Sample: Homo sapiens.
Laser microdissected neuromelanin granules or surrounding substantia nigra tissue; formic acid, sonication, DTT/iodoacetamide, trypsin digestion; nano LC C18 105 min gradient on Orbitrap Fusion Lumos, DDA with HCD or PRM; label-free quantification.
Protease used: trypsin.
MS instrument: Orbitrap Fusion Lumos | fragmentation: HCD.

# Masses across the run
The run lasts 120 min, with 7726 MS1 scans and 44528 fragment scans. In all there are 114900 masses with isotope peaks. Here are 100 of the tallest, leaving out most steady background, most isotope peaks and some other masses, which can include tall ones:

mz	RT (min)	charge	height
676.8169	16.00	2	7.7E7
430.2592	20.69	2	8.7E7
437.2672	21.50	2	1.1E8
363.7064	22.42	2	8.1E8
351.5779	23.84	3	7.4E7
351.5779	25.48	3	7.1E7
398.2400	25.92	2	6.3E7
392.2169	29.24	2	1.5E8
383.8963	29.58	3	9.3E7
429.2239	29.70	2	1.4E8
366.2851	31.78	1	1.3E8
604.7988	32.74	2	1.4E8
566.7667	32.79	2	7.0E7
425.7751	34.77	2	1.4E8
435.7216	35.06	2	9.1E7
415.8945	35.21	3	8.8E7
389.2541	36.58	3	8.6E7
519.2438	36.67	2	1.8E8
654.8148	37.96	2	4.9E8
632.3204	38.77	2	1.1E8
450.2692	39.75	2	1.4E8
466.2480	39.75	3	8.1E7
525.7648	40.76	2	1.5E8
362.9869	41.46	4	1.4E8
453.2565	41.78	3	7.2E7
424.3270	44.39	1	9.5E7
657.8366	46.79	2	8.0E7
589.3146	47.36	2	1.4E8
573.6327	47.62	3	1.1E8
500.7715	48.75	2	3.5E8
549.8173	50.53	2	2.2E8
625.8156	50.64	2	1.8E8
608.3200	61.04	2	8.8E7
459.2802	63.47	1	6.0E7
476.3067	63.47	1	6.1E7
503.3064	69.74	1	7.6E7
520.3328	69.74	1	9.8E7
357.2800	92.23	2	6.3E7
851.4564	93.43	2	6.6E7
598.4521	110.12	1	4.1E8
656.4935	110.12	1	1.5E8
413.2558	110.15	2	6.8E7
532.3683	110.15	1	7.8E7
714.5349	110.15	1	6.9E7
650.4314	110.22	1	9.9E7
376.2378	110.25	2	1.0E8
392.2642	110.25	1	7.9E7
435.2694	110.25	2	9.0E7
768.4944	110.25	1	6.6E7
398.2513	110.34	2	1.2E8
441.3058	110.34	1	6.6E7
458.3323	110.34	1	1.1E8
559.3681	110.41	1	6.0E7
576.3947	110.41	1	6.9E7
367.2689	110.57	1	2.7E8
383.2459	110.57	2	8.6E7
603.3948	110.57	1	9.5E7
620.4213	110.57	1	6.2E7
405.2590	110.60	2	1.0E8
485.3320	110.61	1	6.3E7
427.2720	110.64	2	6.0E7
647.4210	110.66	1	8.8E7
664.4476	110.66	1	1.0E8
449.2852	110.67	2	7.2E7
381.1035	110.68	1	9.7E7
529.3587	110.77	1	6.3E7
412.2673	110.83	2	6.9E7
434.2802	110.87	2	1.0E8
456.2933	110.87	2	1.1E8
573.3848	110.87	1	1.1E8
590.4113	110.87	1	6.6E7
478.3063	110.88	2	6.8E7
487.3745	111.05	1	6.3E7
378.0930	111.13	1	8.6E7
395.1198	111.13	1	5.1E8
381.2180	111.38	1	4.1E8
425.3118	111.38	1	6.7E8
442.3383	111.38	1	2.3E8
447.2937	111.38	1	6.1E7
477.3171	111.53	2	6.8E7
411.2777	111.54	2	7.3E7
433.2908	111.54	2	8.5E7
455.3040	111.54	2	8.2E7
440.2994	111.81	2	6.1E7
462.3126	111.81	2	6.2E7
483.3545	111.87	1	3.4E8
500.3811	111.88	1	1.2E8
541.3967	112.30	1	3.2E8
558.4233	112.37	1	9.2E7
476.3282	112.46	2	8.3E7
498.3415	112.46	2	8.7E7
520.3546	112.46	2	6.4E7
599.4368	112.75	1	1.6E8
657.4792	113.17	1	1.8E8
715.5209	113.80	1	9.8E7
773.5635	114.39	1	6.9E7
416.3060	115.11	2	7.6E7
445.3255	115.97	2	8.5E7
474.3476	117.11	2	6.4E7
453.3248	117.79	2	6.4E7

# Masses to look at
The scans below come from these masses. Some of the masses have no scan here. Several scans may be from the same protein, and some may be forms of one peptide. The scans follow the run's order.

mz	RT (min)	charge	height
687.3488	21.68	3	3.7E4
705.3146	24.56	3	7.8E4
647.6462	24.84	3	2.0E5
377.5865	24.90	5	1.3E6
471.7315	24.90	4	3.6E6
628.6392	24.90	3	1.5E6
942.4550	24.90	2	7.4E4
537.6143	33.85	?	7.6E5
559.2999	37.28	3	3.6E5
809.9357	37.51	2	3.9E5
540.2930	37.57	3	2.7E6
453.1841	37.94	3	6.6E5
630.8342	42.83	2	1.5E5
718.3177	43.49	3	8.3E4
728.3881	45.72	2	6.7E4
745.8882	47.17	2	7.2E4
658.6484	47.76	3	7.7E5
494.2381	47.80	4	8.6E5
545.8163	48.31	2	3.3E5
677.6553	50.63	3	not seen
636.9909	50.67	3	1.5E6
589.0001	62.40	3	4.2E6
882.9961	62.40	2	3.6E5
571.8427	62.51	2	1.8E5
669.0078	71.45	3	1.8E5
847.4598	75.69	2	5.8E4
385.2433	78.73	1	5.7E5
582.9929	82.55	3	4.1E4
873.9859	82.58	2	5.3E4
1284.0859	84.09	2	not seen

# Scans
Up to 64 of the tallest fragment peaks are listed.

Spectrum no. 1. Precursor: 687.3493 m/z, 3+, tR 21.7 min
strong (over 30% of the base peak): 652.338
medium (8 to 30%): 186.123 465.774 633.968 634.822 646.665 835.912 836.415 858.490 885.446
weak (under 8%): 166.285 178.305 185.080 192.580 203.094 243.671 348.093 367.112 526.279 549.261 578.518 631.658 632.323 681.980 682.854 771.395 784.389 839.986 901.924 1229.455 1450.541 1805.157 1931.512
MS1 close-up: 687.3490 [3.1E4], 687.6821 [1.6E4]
Peptide matches:
  FLEELGEGKATTAH[+57.0215]DLSGK | less likely, 30%
  FLEELGEGKATTAHD[+57.0215]LSGK | less likely, 5%
These differ only in where the modification sits.
Assignments (first sequence): y2-H2O (186.123) | b5 (632.323) | b14 2+ (771.395) | y7 (784.389) | y16 2+ (835.912) | y16 2+ iso1 (836.415) | y8 (885.446)

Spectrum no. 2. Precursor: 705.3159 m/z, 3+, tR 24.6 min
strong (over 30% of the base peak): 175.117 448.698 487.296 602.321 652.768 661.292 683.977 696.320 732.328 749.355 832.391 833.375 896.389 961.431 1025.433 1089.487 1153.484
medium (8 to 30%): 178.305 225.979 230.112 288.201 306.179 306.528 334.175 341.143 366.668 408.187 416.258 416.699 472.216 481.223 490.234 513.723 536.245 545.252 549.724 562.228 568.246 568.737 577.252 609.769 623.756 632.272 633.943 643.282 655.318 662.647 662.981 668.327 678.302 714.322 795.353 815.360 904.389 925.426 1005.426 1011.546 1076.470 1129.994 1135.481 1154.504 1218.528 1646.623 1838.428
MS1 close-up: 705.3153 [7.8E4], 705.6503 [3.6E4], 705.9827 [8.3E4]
Peptide matches:
  EREM[+15.9949]VATQQEMM[+31.9898]DAQLR | more likely than not, 70%
  EREM[+15.9949]VATQQEM[+31.9898]MDAQLR | less likely, 20%
These differ only in where the modification sits.
Assignments (first sequence): y1 (175.117) | internal TQ (230.112) | y2 (288.201) | b6 2+ (366.668) | b7-H2O 2+ (408.187) | y3 (416.258) | y7 2+ (448.698) | b8-H2O 2+ (472.216) | b8 2+ (481.223) | y4 (487.296) | b9-H2O 2+ (536.245) | b9 2+ (545.252) | b4 (562.228) | y9-H2O 2+ (568.246) | y9-NH3 2+ (568.737) | y9 2+ (577.252) | y5 (602.321) | b10 2+ (609.769) | y10-H2O 2+ (632.272) | b5-H2O (643.282) | b5 (661.292) | b6-CH4SO (668.327) | prec-CH4SO 3+ (683.977) | b6-H2O (714.322) | b6 (732.328) | b7-H2O (815.360) | b7 (833.375) | y7 (896.389) | b8 (961.431) | y8 (1025.433) | b9 (1089.487) | y9-H2O (1135.481) | y9 (1153.484) | b10 (1218.528)

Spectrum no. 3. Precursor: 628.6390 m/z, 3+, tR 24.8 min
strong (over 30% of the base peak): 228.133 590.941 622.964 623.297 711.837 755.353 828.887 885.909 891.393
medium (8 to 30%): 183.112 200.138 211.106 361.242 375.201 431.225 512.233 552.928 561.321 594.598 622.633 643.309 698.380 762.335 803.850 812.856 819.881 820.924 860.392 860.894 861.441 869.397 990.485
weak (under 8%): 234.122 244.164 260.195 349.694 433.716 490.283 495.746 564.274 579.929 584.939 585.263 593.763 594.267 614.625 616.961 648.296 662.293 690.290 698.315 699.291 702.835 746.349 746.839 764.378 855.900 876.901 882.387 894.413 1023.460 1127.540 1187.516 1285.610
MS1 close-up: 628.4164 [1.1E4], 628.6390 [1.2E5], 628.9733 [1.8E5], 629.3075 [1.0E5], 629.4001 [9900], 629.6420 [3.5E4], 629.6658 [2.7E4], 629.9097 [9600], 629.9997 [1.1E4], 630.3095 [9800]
Peptide matches:
  LNFSHGTHEYHAETIK | almost certain, 99%
Assignments: a2 (200.138) | b2-NH3 (211.106) | b2 (228.133) | y2 (260.195) | y6 2+ (349.694) | y3 (361.242) | b3 (375.201) | y7 2+ (431.225) | y4 (490.283) | y8 2+ (495.746) | b9 2+ (512.233) | y14 3+ (552.928) | y5 (561.321) | y9 2+ (564.274) | y15 3+ (590.941) | b10 2+ (593.763) | b10 2+ iso1 (594.267) | prec-H2O 3+ (622.633) | prec-NH3 3+ (622.964) | prec-NH3 3+ iso1 (623.297) | y11 2+ (643.309) | b11 2+ (662.293) | y6 (698.380) | y12-H2O 2+ (702.835) | y12 2+ (711.837) | y13-H2O 2+ (746.349) | y13-NH3 2+ (746.839) | y13 2+ (755.353) | b13 2+ (762.335) | b14-H2O 2+ (803.850) | b14 2+ (812.856) | y14-H2O 2+ (819.881) | y14 2+ (828.887) | b15-H2O 2+ (860.392) | b15-H2O 2+ iso1 (860.894) | y7 (861.441) | b15 2+ (869.397) | y15-H2O 2+ (876.901) | y15 2+ (885.909) | b8 (894.413) | y8 (990.485) | b9 (1023.460) | y9 (1127.540) | y11 (1285.610)

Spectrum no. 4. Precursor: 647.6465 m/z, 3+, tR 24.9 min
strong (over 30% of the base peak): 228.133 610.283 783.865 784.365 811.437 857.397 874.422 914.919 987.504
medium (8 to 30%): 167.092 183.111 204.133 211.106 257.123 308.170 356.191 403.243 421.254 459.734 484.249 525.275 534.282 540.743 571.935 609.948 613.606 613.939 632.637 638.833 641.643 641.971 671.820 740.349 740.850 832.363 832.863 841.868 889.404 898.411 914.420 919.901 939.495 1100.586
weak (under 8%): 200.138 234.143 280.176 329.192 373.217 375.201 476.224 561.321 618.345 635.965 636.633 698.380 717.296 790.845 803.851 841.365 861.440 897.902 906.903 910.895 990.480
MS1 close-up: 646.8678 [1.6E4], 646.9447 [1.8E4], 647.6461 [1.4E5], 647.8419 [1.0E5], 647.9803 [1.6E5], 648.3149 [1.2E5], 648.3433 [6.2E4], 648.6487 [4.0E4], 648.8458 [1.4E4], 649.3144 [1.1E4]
Peptide matches: none found

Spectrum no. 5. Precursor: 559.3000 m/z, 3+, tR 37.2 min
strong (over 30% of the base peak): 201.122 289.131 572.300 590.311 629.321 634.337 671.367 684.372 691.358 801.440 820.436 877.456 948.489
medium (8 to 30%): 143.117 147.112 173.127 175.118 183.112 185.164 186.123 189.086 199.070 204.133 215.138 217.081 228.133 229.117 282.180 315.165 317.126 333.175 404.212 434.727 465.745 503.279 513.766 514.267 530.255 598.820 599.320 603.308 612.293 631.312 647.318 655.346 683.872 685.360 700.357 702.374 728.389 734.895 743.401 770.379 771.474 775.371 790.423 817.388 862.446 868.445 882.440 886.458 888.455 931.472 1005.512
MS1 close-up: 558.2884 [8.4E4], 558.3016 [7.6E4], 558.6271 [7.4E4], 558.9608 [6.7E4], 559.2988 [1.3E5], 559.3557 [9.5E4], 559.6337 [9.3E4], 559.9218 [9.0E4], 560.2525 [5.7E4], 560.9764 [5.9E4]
Peptide matches:
  TKENVVQSVTSVAEK[+57.0215] | about even, 55%
  TKENVVQSVTSVAE[+57.0215]K | less likely, 20%
These differ only in where the modification sits.
Assignments (first sequence): y1-H2O (186.123) | y1 (204.133) | y2-H2O (315.165) | y2 (333.175) | y3 (404.212) | b8-H2O 2+ (434.727) | y4 (503.279) | b5 (572.300) | y5 (590.311) | b6 (671.367) | y6 (691.358) | y7 (790.423) | b8-H2O (868.445) | y8 (877.456) | b8 (886.458) | y9 (1005.512)

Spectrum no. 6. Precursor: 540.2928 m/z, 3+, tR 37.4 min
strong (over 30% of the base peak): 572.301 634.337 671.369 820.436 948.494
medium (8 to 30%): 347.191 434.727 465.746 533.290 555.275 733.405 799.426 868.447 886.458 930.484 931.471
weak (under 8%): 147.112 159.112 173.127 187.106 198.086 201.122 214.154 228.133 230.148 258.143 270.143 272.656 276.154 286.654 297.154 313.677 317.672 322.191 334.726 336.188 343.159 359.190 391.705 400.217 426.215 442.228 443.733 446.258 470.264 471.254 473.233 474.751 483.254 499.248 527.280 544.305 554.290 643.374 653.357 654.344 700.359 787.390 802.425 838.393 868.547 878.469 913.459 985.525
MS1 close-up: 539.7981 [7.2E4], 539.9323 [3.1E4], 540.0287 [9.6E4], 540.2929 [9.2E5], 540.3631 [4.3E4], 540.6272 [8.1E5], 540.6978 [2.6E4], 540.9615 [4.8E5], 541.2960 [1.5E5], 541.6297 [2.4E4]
Peptide matches:
  TKENVVQSVTSVAEK | almost certain, 99%
Assignments: y1 (147.112) | internal SV-CO (159.112) | internal VT-CO (173.127) | internal SV (187.106) | internal VT (201.122) | internal VQ (228.133) | b2 (230.148) | y2-H2O (258.143) | y2 (276.154) | b5 2+ (286.654) | y6 2+ (317.672) | b6 2+ (336.188) | internal ENV (343.159) | y3 (347.191) | b3 (359.190) | b7-NH3 2+ (391.705) | b7 2+ (400.217) | b8-H2O 2+ (434.727) | internal ENVV (442.228) | b8 2+ (443.733) | y4 (446.258) | y9-H2O 2+ (465.746) | internal KENV (471.254) | b4 (473.233) | y9 2+ (474.751) | y5 (533.290) | a5 (544.305) | b5-H2O (554.290) | b5-NH3 (555.275) | b5 (572.301) | y6 (634.337) | a6 (643.374) | b6-H2O (653.357) | b6-NH3 (654.344) | b6 (671.369) | y7 (733.405) | b7 (799.426) | y8-H2O (802.425) | y8 (820.436) | b8-H2O (868.447) | b8 (886.458) | y9-H2O (930.484) | y9-NH3 (931.471) | y9 (948.494) | b9 (985.525)

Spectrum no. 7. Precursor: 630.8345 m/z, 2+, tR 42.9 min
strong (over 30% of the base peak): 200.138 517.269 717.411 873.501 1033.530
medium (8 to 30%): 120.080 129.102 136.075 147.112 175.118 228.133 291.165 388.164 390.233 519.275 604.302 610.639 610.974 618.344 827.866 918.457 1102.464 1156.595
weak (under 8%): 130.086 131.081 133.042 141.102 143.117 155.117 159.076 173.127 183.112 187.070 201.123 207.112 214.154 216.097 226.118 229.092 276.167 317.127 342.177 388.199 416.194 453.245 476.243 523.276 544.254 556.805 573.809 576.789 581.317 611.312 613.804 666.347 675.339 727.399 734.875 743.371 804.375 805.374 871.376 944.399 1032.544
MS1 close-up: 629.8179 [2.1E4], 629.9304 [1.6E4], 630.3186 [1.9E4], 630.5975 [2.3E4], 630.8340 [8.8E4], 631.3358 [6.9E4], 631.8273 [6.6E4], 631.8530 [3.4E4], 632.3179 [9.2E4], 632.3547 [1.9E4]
Peptide matches:
  NIC[+57.0215]K[+27.9949]VVEVGSK | highly likely, 90%
Assignments: y1-H2O (129.102) | y1-NH3 (130.086) | Imm-C(cam) (133.042) | y1 (147.112) | a2 (200.138) | b2 (228.133) | y3 (291.165) | internal C[+57.0215]K[+27.9949] (317.127) | b3 (388.164) | y4 (390.233) | internal C[+57.0215]K[+27.9949]V (416.194) | y9 2+ (517.269) | y5 (519.275) | b4 (544.254) | y10 2+ (573.809) | y6 (618.344) | y7 (717.411) | y8 (873.501) | y9 (1033.530)

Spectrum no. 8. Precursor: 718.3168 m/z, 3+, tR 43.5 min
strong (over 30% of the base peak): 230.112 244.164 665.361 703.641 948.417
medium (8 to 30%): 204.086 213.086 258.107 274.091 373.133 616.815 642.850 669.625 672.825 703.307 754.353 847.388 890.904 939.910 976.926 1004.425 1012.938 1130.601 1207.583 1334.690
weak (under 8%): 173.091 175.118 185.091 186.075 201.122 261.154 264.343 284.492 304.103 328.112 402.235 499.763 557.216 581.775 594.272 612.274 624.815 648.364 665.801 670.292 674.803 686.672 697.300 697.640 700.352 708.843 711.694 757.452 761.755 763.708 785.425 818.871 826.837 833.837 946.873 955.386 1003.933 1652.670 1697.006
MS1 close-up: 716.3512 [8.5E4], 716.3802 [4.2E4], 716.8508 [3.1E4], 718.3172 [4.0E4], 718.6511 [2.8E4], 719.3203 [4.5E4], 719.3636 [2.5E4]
Peptide matches:
  [+57.0215]-AEDSGEYHC[+57.0215]VYHFVSAPK | more likely than not, 70%
Assignments: a2 (230.112) | y2 (244.164) | b2 (258.107) | b3 (373.133) | y4 (402.235) | y15 3+ (594.272) | y6 (648.364) | y11 2+ (672.825) | y12 2+ (754.353) | y7 (785.425) | y13 2+ (818.871) | y14 2+ (847.388) | y15 2+ (890.904) | y16-NH3 2+ (939.910) | y16 2+ (948.417) | b16 2+ (955.386) | y17-NH3 2+ (1004.425) | y17 2+ (1012.938) | y10 (1207.583)

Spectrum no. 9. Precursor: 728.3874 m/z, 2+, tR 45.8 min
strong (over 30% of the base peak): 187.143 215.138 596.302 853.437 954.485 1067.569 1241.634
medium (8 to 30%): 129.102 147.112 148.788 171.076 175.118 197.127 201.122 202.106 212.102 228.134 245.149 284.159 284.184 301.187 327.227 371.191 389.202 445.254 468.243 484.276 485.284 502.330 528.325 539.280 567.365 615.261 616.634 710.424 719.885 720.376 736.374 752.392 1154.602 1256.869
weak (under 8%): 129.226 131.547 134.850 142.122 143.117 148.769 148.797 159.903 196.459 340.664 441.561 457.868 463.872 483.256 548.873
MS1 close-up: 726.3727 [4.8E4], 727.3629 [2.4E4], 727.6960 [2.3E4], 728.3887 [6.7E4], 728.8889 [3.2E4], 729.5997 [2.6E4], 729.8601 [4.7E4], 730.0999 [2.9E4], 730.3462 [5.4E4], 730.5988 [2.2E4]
Peptide matches:
  LTSSLTTK[+27.9949]GASSFK | highly likely, 90%
Assignments: y1-H2O (129.102) | y1 (147.112) | a2 (187.143) | b2-H2O (197.127) | internal SL (201.122) | b2 (215.138) | b3-H2O (284.159) | b4-H2O (371.191) | b4 (389.202) | y4 (468.243) | b5-H2O (484.276) | y5 (539.280) | y6 (596.302) | y7 (752.392) | y8 (853.437) | y9 (954.485) | y10 (1067.569) | y11 (1154.602) | y12 (1241.634)

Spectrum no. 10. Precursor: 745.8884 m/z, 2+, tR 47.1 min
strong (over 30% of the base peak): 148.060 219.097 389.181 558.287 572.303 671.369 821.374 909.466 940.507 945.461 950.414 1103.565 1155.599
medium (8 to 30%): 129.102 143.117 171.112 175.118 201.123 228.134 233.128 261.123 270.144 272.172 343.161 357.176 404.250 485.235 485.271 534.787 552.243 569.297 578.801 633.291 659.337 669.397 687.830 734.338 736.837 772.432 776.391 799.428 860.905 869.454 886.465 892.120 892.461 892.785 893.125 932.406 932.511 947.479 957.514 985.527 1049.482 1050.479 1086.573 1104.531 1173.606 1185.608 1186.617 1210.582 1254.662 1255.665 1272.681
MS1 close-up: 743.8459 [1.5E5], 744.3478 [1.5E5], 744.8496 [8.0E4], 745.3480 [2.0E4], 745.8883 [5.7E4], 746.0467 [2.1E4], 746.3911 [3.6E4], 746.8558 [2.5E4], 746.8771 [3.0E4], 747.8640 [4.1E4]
Against scan 6, this peptide measures about 128.09 Da lighter. Recurring here: scan 6's b5, b6, b7, b8 and b9. Moved by the same mass: that scan's y2 to 148.060 (y1 here), y3 to 219.097 (y2 here).
Peptide matches:
  TKENVVQSVTSVAE | almost certain, 99%
Assignments: y1 (148.060) | y2 (219.097) | internal ENV (343.161) | b10-H2O 2+ (534.787) | b5 (572.303) | b11-NH3 2+ (578.801) | b6 (671.369) | b7 (799.428) | b8 (886.465) | b9 (985.527) | b10 (1086.573) | b11-H2O (1155.599) | b11 (1173.606) | b12-H2O (1254.662) | b12-H2O iso1 (1255.665) | b12 (1272.681)

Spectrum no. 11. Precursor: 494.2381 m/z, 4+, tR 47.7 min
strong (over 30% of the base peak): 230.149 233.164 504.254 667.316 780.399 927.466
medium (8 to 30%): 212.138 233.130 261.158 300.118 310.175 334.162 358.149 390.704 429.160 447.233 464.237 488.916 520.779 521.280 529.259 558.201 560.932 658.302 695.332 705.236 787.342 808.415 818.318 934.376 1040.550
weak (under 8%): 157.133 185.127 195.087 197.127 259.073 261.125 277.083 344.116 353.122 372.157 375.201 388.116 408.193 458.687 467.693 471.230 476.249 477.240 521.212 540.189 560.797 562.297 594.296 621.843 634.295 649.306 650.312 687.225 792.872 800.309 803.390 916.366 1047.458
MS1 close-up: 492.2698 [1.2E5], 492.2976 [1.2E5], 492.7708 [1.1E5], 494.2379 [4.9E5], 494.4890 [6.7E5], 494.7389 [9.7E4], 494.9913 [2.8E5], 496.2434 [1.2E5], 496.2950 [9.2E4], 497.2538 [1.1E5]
Peptide matches:
  TKPSDEEM[+15.9949]LFIYGHYK | almost certain, 99%
Assignments: internal GH (195.087) | b2-H2O (212.138) | b2 (230.149) | internal M[+15.9949]L-CO (233.130) | internal LF-CO (233.164) | internal EM[+15.9949]-H2O (259.073) | internal M[+15.9949]L (261.125) | internal LF (261.158) | internal EM[+15.9949] (277.083) | internal PSD (300.118) | y2 (310.175) | y5 2+ (334.162) | internal YGH (358.149) | y6 2+ (390.704) | internal M[+15.9949]LF (408.193) | internal PSDE (429.160) | y3 (447.233) | b8-H2O 2+ (458.687) | y7 2+ (464.237) | b8 2+ (467.693) | internal IYGH (471.230) | y4 (504.254) | y8 2+ (520.779) | internal YGHY (521.212) | internal M[+15.9949]LFI (521.280) | b5 (529.259) | internal PSDEE (558.201) | y9-CH4SO 2+ (562.297) | y9 2+ (594.296) | b6 (658.302) | y5 (667.316) | internal PSDEEM[+15.9949] (705.236) | y6 (780.399) | b7 (787.342) | b8-H2O (916.366) | y7 (927.466) | b8 (934.376) | y8 (1040.550) | b9 (1047.458)

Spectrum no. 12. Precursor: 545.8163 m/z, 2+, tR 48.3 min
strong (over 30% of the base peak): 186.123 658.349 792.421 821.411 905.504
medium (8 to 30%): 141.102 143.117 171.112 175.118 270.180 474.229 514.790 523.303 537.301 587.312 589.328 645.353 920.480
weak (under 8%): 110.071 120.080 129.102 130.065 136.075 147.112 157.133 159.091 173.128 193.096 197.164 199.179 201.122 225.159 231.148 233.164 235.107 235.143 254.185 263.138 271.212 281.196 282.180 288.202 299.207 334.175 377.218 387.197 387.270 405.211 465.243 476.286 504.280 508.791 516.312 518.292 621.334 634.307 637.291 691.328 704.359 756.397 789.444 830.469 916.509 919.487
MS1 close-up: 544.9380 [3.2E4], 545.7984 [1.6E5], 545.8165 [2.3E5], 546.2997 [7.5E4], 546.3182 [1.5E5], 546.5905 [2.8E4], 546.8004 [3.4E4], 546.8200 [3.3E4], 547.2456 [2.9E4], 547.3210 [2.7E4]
Peptide matches:
  K[+57.0215]LFEELVR | about even, 50%
  [+57.0215]-KLFEELVR | about even, 40%
These differ only in where the modification sits.
Assignments (first sequence): Imm-F (120.080) | y1 (175.118) | a2 (271.212) | b2-H2O (281.196) | b2-NH3 (282.180) | b2 (299.207) | y3 (387.270) | y4 (516.312) | prec-NH3 2+ (537.301) | y5 (645.353) | b5 (704.359) | y6 (792.421) | y7 (905.504) | b7 (916.509)

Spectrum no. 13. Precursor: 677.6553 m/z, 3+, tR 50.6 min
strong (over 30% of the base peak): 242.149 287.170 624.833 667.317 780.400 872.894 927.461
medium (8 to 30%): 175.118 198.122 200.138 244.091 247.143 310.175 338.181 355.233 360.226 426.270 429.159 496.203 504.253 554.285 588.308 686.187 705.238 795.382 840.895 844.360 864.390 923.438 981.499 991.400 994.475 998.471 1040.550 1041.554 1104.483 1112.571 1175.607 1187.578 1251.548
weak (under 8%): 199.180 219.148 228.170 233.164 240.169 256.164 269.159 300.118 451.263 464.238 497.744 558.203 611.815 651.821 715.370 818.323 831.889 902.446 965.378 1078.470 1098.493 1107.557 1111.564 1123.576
Peptide matches:
  [+57.0215]-TKPSDEEM[+15.9949]LFIYGHYK | less likely, 35%
  TK[+57.0215]PSDEEM[+15.9949]LFIYGHYK | less likely, 30%
These differ only in where the modification sits.
Assignments (first sequence): b2-H2O (269.159) | b2 (287.170) | internal PSD (300.118) | y2 (310.175) | internal PSDE (429.159) | y7 2+ (464.238) | b8 2+ (496.203) | y4 (504.253) | internal PSDEE (558.203) | y5 (667.317) | internal PSDEEM[+15.9949] (705.238) | y6 (780.400) | y14-CH4SO 2+ (840.895) | b7 (844.360) | y14 2+ (872.894) | y7 (927.461) | b8 (991.400) | y8 (1040.550) | y8 iso1 (1041.554) | b9 (1104.483) | y9 (1187.578) | b10 (1251.548)

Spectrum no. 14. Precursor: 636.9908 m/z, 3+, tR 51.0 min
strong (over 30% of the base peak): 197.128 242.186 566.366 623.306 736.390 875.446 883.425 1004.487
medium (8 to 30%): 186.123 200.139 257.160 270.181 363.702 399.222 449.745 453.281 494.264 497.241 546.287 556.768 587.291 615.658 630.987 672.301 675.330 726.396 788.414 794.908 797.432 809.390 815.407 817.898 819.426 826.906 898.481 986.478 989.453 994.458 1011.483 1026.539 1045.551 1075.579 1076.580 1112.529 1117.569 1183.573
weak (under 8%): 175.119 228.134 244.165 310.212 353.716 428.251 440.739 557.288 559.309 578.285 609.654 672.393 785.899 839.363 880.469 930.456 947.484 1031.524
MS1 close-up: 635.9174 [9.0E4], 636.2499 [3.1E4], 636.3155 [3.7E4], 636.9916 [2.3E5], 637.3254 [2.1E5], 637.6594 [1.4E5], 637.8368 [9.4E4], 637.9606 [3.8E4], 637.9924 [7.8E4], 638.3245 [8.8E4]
Peptide matches:
  AGKPVIC[+57.0215]ATQM[+15.9949]LESM[+15.9949]IK | almost certain, 99%
Assignments: internal GK (186.123) | internal PV (197.128) | y2-H2O (242.186) | b3 (257.160) | internal PVI (310.212) | b7 2+ (363.702) | b8 2+ (399.222) | b9-H2O 2+ (440.739) | b9 2+ (449.745) | b5 (453.281) | y4 (494.264) | y8-H2O 2+ (497.241) | y9 2+ (556.768) | y5-CH4SO (559.309) | b6 (566.366) | b11-H2O 2+ (578.285) | b11 2+ (587.291) | prec-CH4SO 3+ (615.658) | y5 (623.306) | prec-H2O 3+ (630.987) | y11 2+ (672.301) | y6-CH4SO (672.393) | b7 (726.396) | y6 (736.390) | y14-CH4SO 2+ (794.908) | b8 (797.432) | y14-H2O 2+ (817.898) | y7-CH4SO (819.426) | y14 2+ (826.906) | b9-H2O (880.469) | y7 (883.425) | b9 (898.481) | y8-CH4SO (947.484) | y8-NH3 (994.458) | y8 (1011.483) | b10 (1026.539) | y9 (1112.529) | y10 (1183.573)

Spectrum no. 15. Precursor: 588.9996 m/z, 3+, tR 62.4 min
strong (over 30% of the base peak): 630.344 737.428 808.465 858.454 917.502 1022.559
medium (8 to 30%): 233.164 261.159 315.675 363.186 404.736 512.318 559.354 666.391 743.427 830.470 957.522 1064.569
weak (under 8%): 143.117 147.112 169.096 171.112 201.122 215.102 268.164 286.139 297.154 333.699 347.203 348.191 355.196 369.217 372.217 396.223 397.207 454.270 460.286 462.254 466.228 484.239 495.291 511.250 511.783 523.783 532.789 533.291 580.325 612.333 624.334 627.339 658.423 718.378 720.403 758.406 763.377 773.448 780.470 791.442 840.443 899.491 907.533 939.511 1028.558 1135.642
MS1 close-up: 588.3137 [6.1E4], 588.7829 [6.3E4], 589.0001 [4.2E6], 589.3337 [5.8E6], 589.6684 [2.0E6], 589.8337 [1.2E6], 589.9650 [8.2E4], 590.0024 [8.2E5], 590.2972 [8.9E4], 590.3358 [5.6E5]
Peptide matches:
  KGVNLPGAAVDLPAVSEK | almost certain, 99%
Assignments: internal AV-CO (143.117) | y1 (147.112) | b2-NH3 (169.096) | internal AV (171.112) | internal VD (215.102) | b3-NH3 (268.164) | internal AVD (286.139) | internal PGAA (297.154) | y6 2+ (315.675) | b7 2+ (333.699) | internal PAVS (355.196) | y3 (363.186) | b8 2+ (369.217) | y7 2+ (372.217) | b9-NH3 2+ (396.223) | internal DLPA (397.207) | b9 2+ (404.736) | b10 2+ (454.270) | y4 (462.254) | internal PAVSE (484.239) | b5-NH3 (495.291) | internal PGAAVD (511.250) | b11 2+ (511.783) | b5 (512.318) | y5 (533.291) | y6-H2O (612.333) | y13 2+ (627.339) | y6 (630.344) | b7 (666.391) | b8-NH3 (720.403) | b8 (737.428) | y7 (743.427) | a9 (780.470) | b9-NH3 (791.442) | b9 (808.465) | y8-H2O (840.443) | y8 (858.454) | b10 (907.533) | y9-H2O (939.511) | y9 (957.522) | b11 (1022.559) | y10 (1028.558) | b12 (1135.642)
Likely co-fragmented peptide: LFSGDVVLTAR (2+, m/z 589.33): b2 (261.159) | y3 (347.203) | b3 (348.191) | y4 (460.286) | y5 (559.354) | y6 (658.423) | b7 (718.378) | y7 (773.448) | y8 (830.470) | y9 (917.502) | y10 (1064.569)

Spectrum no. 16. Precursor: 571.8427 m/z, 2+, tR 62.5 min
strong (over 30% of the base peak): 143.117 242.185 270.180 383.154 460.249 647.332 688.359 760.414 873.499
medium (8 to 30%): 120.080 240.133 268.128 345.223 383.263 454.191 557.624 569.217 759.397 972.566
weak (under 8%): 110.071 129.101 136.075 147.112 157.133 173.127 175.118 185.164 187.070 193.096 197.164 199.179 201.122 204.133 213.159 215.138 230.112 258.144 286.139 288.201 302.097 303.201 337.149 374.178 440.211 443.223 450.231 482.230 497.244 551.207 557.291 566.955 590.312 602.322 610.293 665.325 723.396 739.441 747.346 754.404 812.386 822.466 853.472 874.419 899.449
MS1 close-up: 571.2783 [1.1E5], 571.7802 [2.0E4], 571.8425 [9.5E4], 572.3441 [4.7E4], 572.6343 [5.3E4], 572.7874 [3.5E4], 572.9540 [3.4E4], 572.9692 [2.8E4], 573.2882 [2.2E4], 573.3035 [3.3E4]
Peptide matches:
  [+57.0215]-LVLLGESAVGK | highly likely, 85%
Assignments: y1-H2O (129.101) | a1 (143.117) | y1 (147.112) | internal VL-CO (185.164) | internal GE (187.070) | y2 (204.133) | internal VL (213.159) | internal SAV-H2O (240.133) | a2 (242.185) | internal SAV (258.144) | b2 (270.180) | y3 (303.201) | b3 (383.263) | y6 (590.312) | y7 (647.332) | y8 (760.414) | b8-H2O (822.466) | y9 (873.499) | y10 (972.566)

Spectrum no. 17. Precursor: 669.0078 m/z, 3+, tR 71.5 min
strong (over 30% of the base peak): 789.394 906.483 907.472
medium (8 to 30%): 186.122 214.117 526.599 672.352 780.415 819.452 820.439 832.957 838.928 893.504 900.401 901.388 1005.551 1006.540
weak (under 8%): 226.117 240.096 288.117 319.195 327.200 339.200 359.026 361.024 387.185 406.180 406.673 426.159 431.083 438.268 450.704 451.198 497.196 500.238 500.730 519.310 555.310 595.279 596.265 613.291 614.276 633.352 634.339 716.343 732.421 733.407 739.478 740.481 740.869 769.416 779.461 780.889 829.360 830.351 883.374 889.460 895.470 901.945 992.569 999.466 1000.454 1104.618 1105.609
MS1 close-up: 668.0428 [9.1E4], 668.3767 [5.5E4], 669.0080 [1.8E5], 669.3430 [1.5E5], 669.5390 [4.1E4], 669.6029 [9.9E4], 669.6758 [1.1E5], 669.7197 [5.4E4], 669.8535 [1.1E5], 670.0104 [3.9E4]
Peptide matches:
  EQAN[+0.9840]AVSEAVVSSVNTVATK | more likely than not, 80%
  EQANAVSEAVVSSVN[+0.9840]TVATK | less likely, 10%
These differ only in where the modification sits.
Assignments (first sequence): b2-H2O (240.096) | internal SEA (288.117) | y3 (319.195) | internal AVSE (387.185) | b4-H2O (426.159) | b5-H2O (497.196) | y5 (519.310) | b6-H2O (596.265) | b6 (614.276) | y6 (633.352) | y7 (732.421) | y8 (819.452) | b8 (830.351) | y17 2+ (838.928) | b9-H2O (883.374) | y9-NH3 (889.460) | b9 (901.388) | y9 (906.483) | b10 (1000.454) | y10 (1005.551) | y11 (1104.618)

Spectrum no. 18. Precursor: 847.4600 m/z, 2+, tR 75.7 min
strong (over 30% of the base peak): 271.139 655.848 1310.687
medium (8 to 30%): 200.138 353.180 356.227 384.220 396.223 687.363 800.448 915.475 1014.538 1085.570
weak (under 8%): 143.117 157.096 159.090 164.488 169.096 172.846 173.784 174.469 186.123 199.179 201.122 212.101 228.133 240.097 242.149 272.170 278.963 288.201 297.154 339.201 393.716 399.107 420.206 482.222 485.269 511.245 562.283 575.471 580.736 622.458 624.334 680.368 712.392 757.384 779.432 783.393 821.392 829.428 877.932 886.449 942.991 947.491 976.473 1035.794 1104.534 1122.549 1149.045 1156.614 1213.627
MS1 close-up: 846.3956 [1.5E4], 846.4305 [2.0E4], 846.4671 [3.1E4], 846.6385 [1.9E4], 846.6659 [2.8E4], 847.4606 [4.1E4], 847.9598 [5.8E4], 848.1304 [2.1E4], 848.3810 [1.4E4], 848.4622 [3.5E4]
Peptide matches:
  GVNLPGAAVDLPAVSE[+57.0215]K | about even, 60%
  GVNLPGAAVDLPAVSEK[+57.0215] | less likely, 10%
These differ only in where the modification sits.
Assignments (first sequence): b2 (157.096) | internal PA (169.096) | internal NL-CO (200.138) | internal NL (228.133) | internal AAV (242.149) | b3 (271.139) | internal PGAA (297.154) | internal LPGA (339.201) | a4 (356.227) | b4 (384.220) | internal PGAAV (396.223) | y3 (420.206) | internal PGAAVD (511.245) | y13 2+ (655.848) | b8 (680.368) | y6 (687.363) | y14 2+ (712.392) | b9 (779.432) | y7 (800.448) | y8 (915.475) | y9 (1014.538) | y10 (1085.570) | y11 (1156.614) | y12 (1213.627) | y13 (1310.687)

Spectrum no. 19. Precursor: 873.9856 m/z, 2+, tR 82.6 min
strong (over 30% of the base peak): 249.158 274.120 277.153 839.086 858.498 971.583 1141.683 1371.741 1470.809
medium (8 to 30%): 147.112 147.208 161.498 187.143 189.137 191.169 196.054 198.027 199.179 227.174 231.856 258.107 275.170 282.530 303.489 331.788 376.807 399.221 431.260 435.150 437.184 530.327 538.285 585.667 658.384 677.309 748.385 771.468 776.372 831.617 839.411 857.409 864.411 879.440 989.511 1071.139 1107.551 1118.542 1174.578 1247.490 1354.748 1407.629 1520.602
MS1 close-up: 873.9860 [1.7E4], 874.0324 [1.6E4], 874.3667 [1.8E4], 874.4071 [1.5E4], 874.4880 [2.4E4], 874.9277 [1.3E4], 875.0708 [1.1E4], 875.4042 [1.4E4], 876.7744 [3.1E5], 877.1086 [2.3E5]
Peptide matches:
  IYVDDGLISLQVK[+27.9949]QK | highly likely, 90%
Assignments: y1 (147.112) | internal LI-CO (199.179) | internal LI (227.174) | a2 (249.158) | y2 (275.170) | b2 (277.153) | internal DGLI (399.221) | y3 (431.260) | y4 (530.327) | y5 (658.384) | a7 (748.385) | y6 (771.468) | b7 (776.372) | y7 (858.498) | y8 (971.583) | y10 (1141.683) | y12 (1371.741) | y13 (1470.809)

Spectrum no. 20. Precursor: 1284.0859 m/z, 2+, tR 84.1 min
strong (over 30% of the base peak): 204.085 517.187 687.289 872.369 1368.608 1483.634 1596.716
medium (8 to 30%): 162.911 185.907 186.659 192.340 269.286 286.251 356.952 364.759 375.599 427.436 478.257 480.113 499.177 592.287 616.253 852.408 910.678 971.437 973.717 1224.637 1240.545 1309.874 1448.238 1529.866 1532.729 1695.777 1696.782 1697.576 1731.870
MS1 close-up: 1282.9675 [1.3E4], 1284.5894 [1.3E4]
Peptide matches:
  [+57.0215]-AEGSDVANAVLDGADC[+57.0215]IM[+15.9949]LSGETAK | about even, 40%
Assignments: b5-H2O (499.177) | b5 (517.187) | y6 (592.287) | b6 (616.253) | b7 (687.289) | y8 (852.408) | b9 (872.369) | b10 (971.437) | y11 (1240.545) | y13 (1368.608) | y14 (1483.634) | y15 (1596.716) | y16 (1695.777) | y16 iso1 (1696.782)

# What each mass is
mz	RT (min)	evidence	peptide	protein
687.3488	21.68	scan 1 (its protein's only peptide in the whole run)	FLEELGEGKATTAH[+57.0215]DLSGK (only a guess)	ADAR, if the peptide is right (rests on one peptide)
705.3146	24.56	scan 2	EREM[+15.9949]VATQQEMM[+31.9898]DAQLR (site uncertain)	NDUFB7
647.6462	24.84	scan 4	unlabelled	-
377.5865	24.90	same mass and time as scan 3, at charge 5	LNFSHGTHEYHAETIK	PKM
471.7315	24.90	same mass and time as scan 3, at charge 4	LNFSHGTHEYHAETIK	PKM
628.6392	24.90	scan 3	LNFSHGTHEYHAETIK	PKM
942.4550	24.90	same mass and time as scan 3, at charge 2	LNFSHGTHEYHAETIK	PKM
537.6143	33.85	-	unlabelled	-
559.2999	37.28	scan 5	TKENVVQSVTSVAEK[+57.0215] (uncertain)	SNCG, if the peptide is right
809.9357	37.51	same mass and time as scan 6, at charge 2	TKENVVQSVTSVAEK	SNCG
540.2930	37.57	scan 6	TKENVVQSVTSVAEK	SNCG
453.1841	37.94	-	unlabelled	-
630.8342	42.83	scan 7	NIC[+57.0215]K[+27.9949]VVEVGSK	PKM
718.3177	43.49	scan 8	[+57.0215]-AEDSGEYHC[+57.0215]VYHFVSAPK (uncertain)	NPTN, if the peptide is right
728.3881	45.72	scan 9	LTSSLTTK[+27.9949]GASSFK	UQCRC2
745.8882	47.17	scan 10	TKENVVQSVTSVAE	SNCG
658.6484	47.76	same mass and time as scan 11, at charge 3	TKPSDEEM[+15.9949]LFIYGHYK	DBI
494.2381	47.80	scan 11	TKPSDEEM[+15.9949]LFIYGHYK	DBI
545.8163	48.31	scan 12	K[+57.0215]LFEELVR (site uncertain)	a variant or close relative of PKM
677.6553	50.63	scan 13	[+57.0215]-TKPSDEEM[+15.9949]LFIYGHYK (only a guess)	DBI, if the peptide is right
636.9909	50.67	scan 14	AGKPVIC[+57.0215]ATQM[+15.9949]LESM[+15.9949]IK	PKM
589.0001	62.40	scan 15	KGVNLPGAAVDLPAVSEK	PKM
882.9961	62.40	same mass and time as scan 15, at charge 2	KGVNLPGAAVDLPAVSEK	PKM
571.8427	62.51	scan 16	[+57.0215]-LVLLGESAVGK	RAB5B (or a close relative)
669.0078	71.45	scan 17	EQAN[+0.9840]AVSEAVVSSVNTVATK (site uncertain)	SNCG
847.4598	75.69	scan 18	GVNLPGAAVDLPAVSE[+57.0215]K (uncertain)	PKM, if the peptide is right
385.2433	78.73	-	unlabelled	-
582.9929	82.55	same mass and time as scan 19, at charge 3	IYVDDGLISLQVK[+27.9949]QK	PKM
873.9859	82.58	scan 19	IYVDDGLISLQVK[+27.9949]QK	PKM
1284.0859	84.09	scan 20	[+57.0215]-AEGSDVANAVLDGADC[+57.0215]IM[+15.9949]LSGETAK (only a guess)	PKM, if the peptide is right

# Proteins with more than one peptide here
- Scans 3, 7, 12, 14, 15 and 19: 6 peptides of Pyruvate kinase PKM (PKM, P14618) or of its close relatives. Scans 18 and 20 may belong here too.
- Scans 6, 10 and 17: 3 peptides of Gamma-synuclein (SNCG, O76070). These scans cover residues 44-58 and 61-80 of its 127 residues. Scan 5 may belong here too.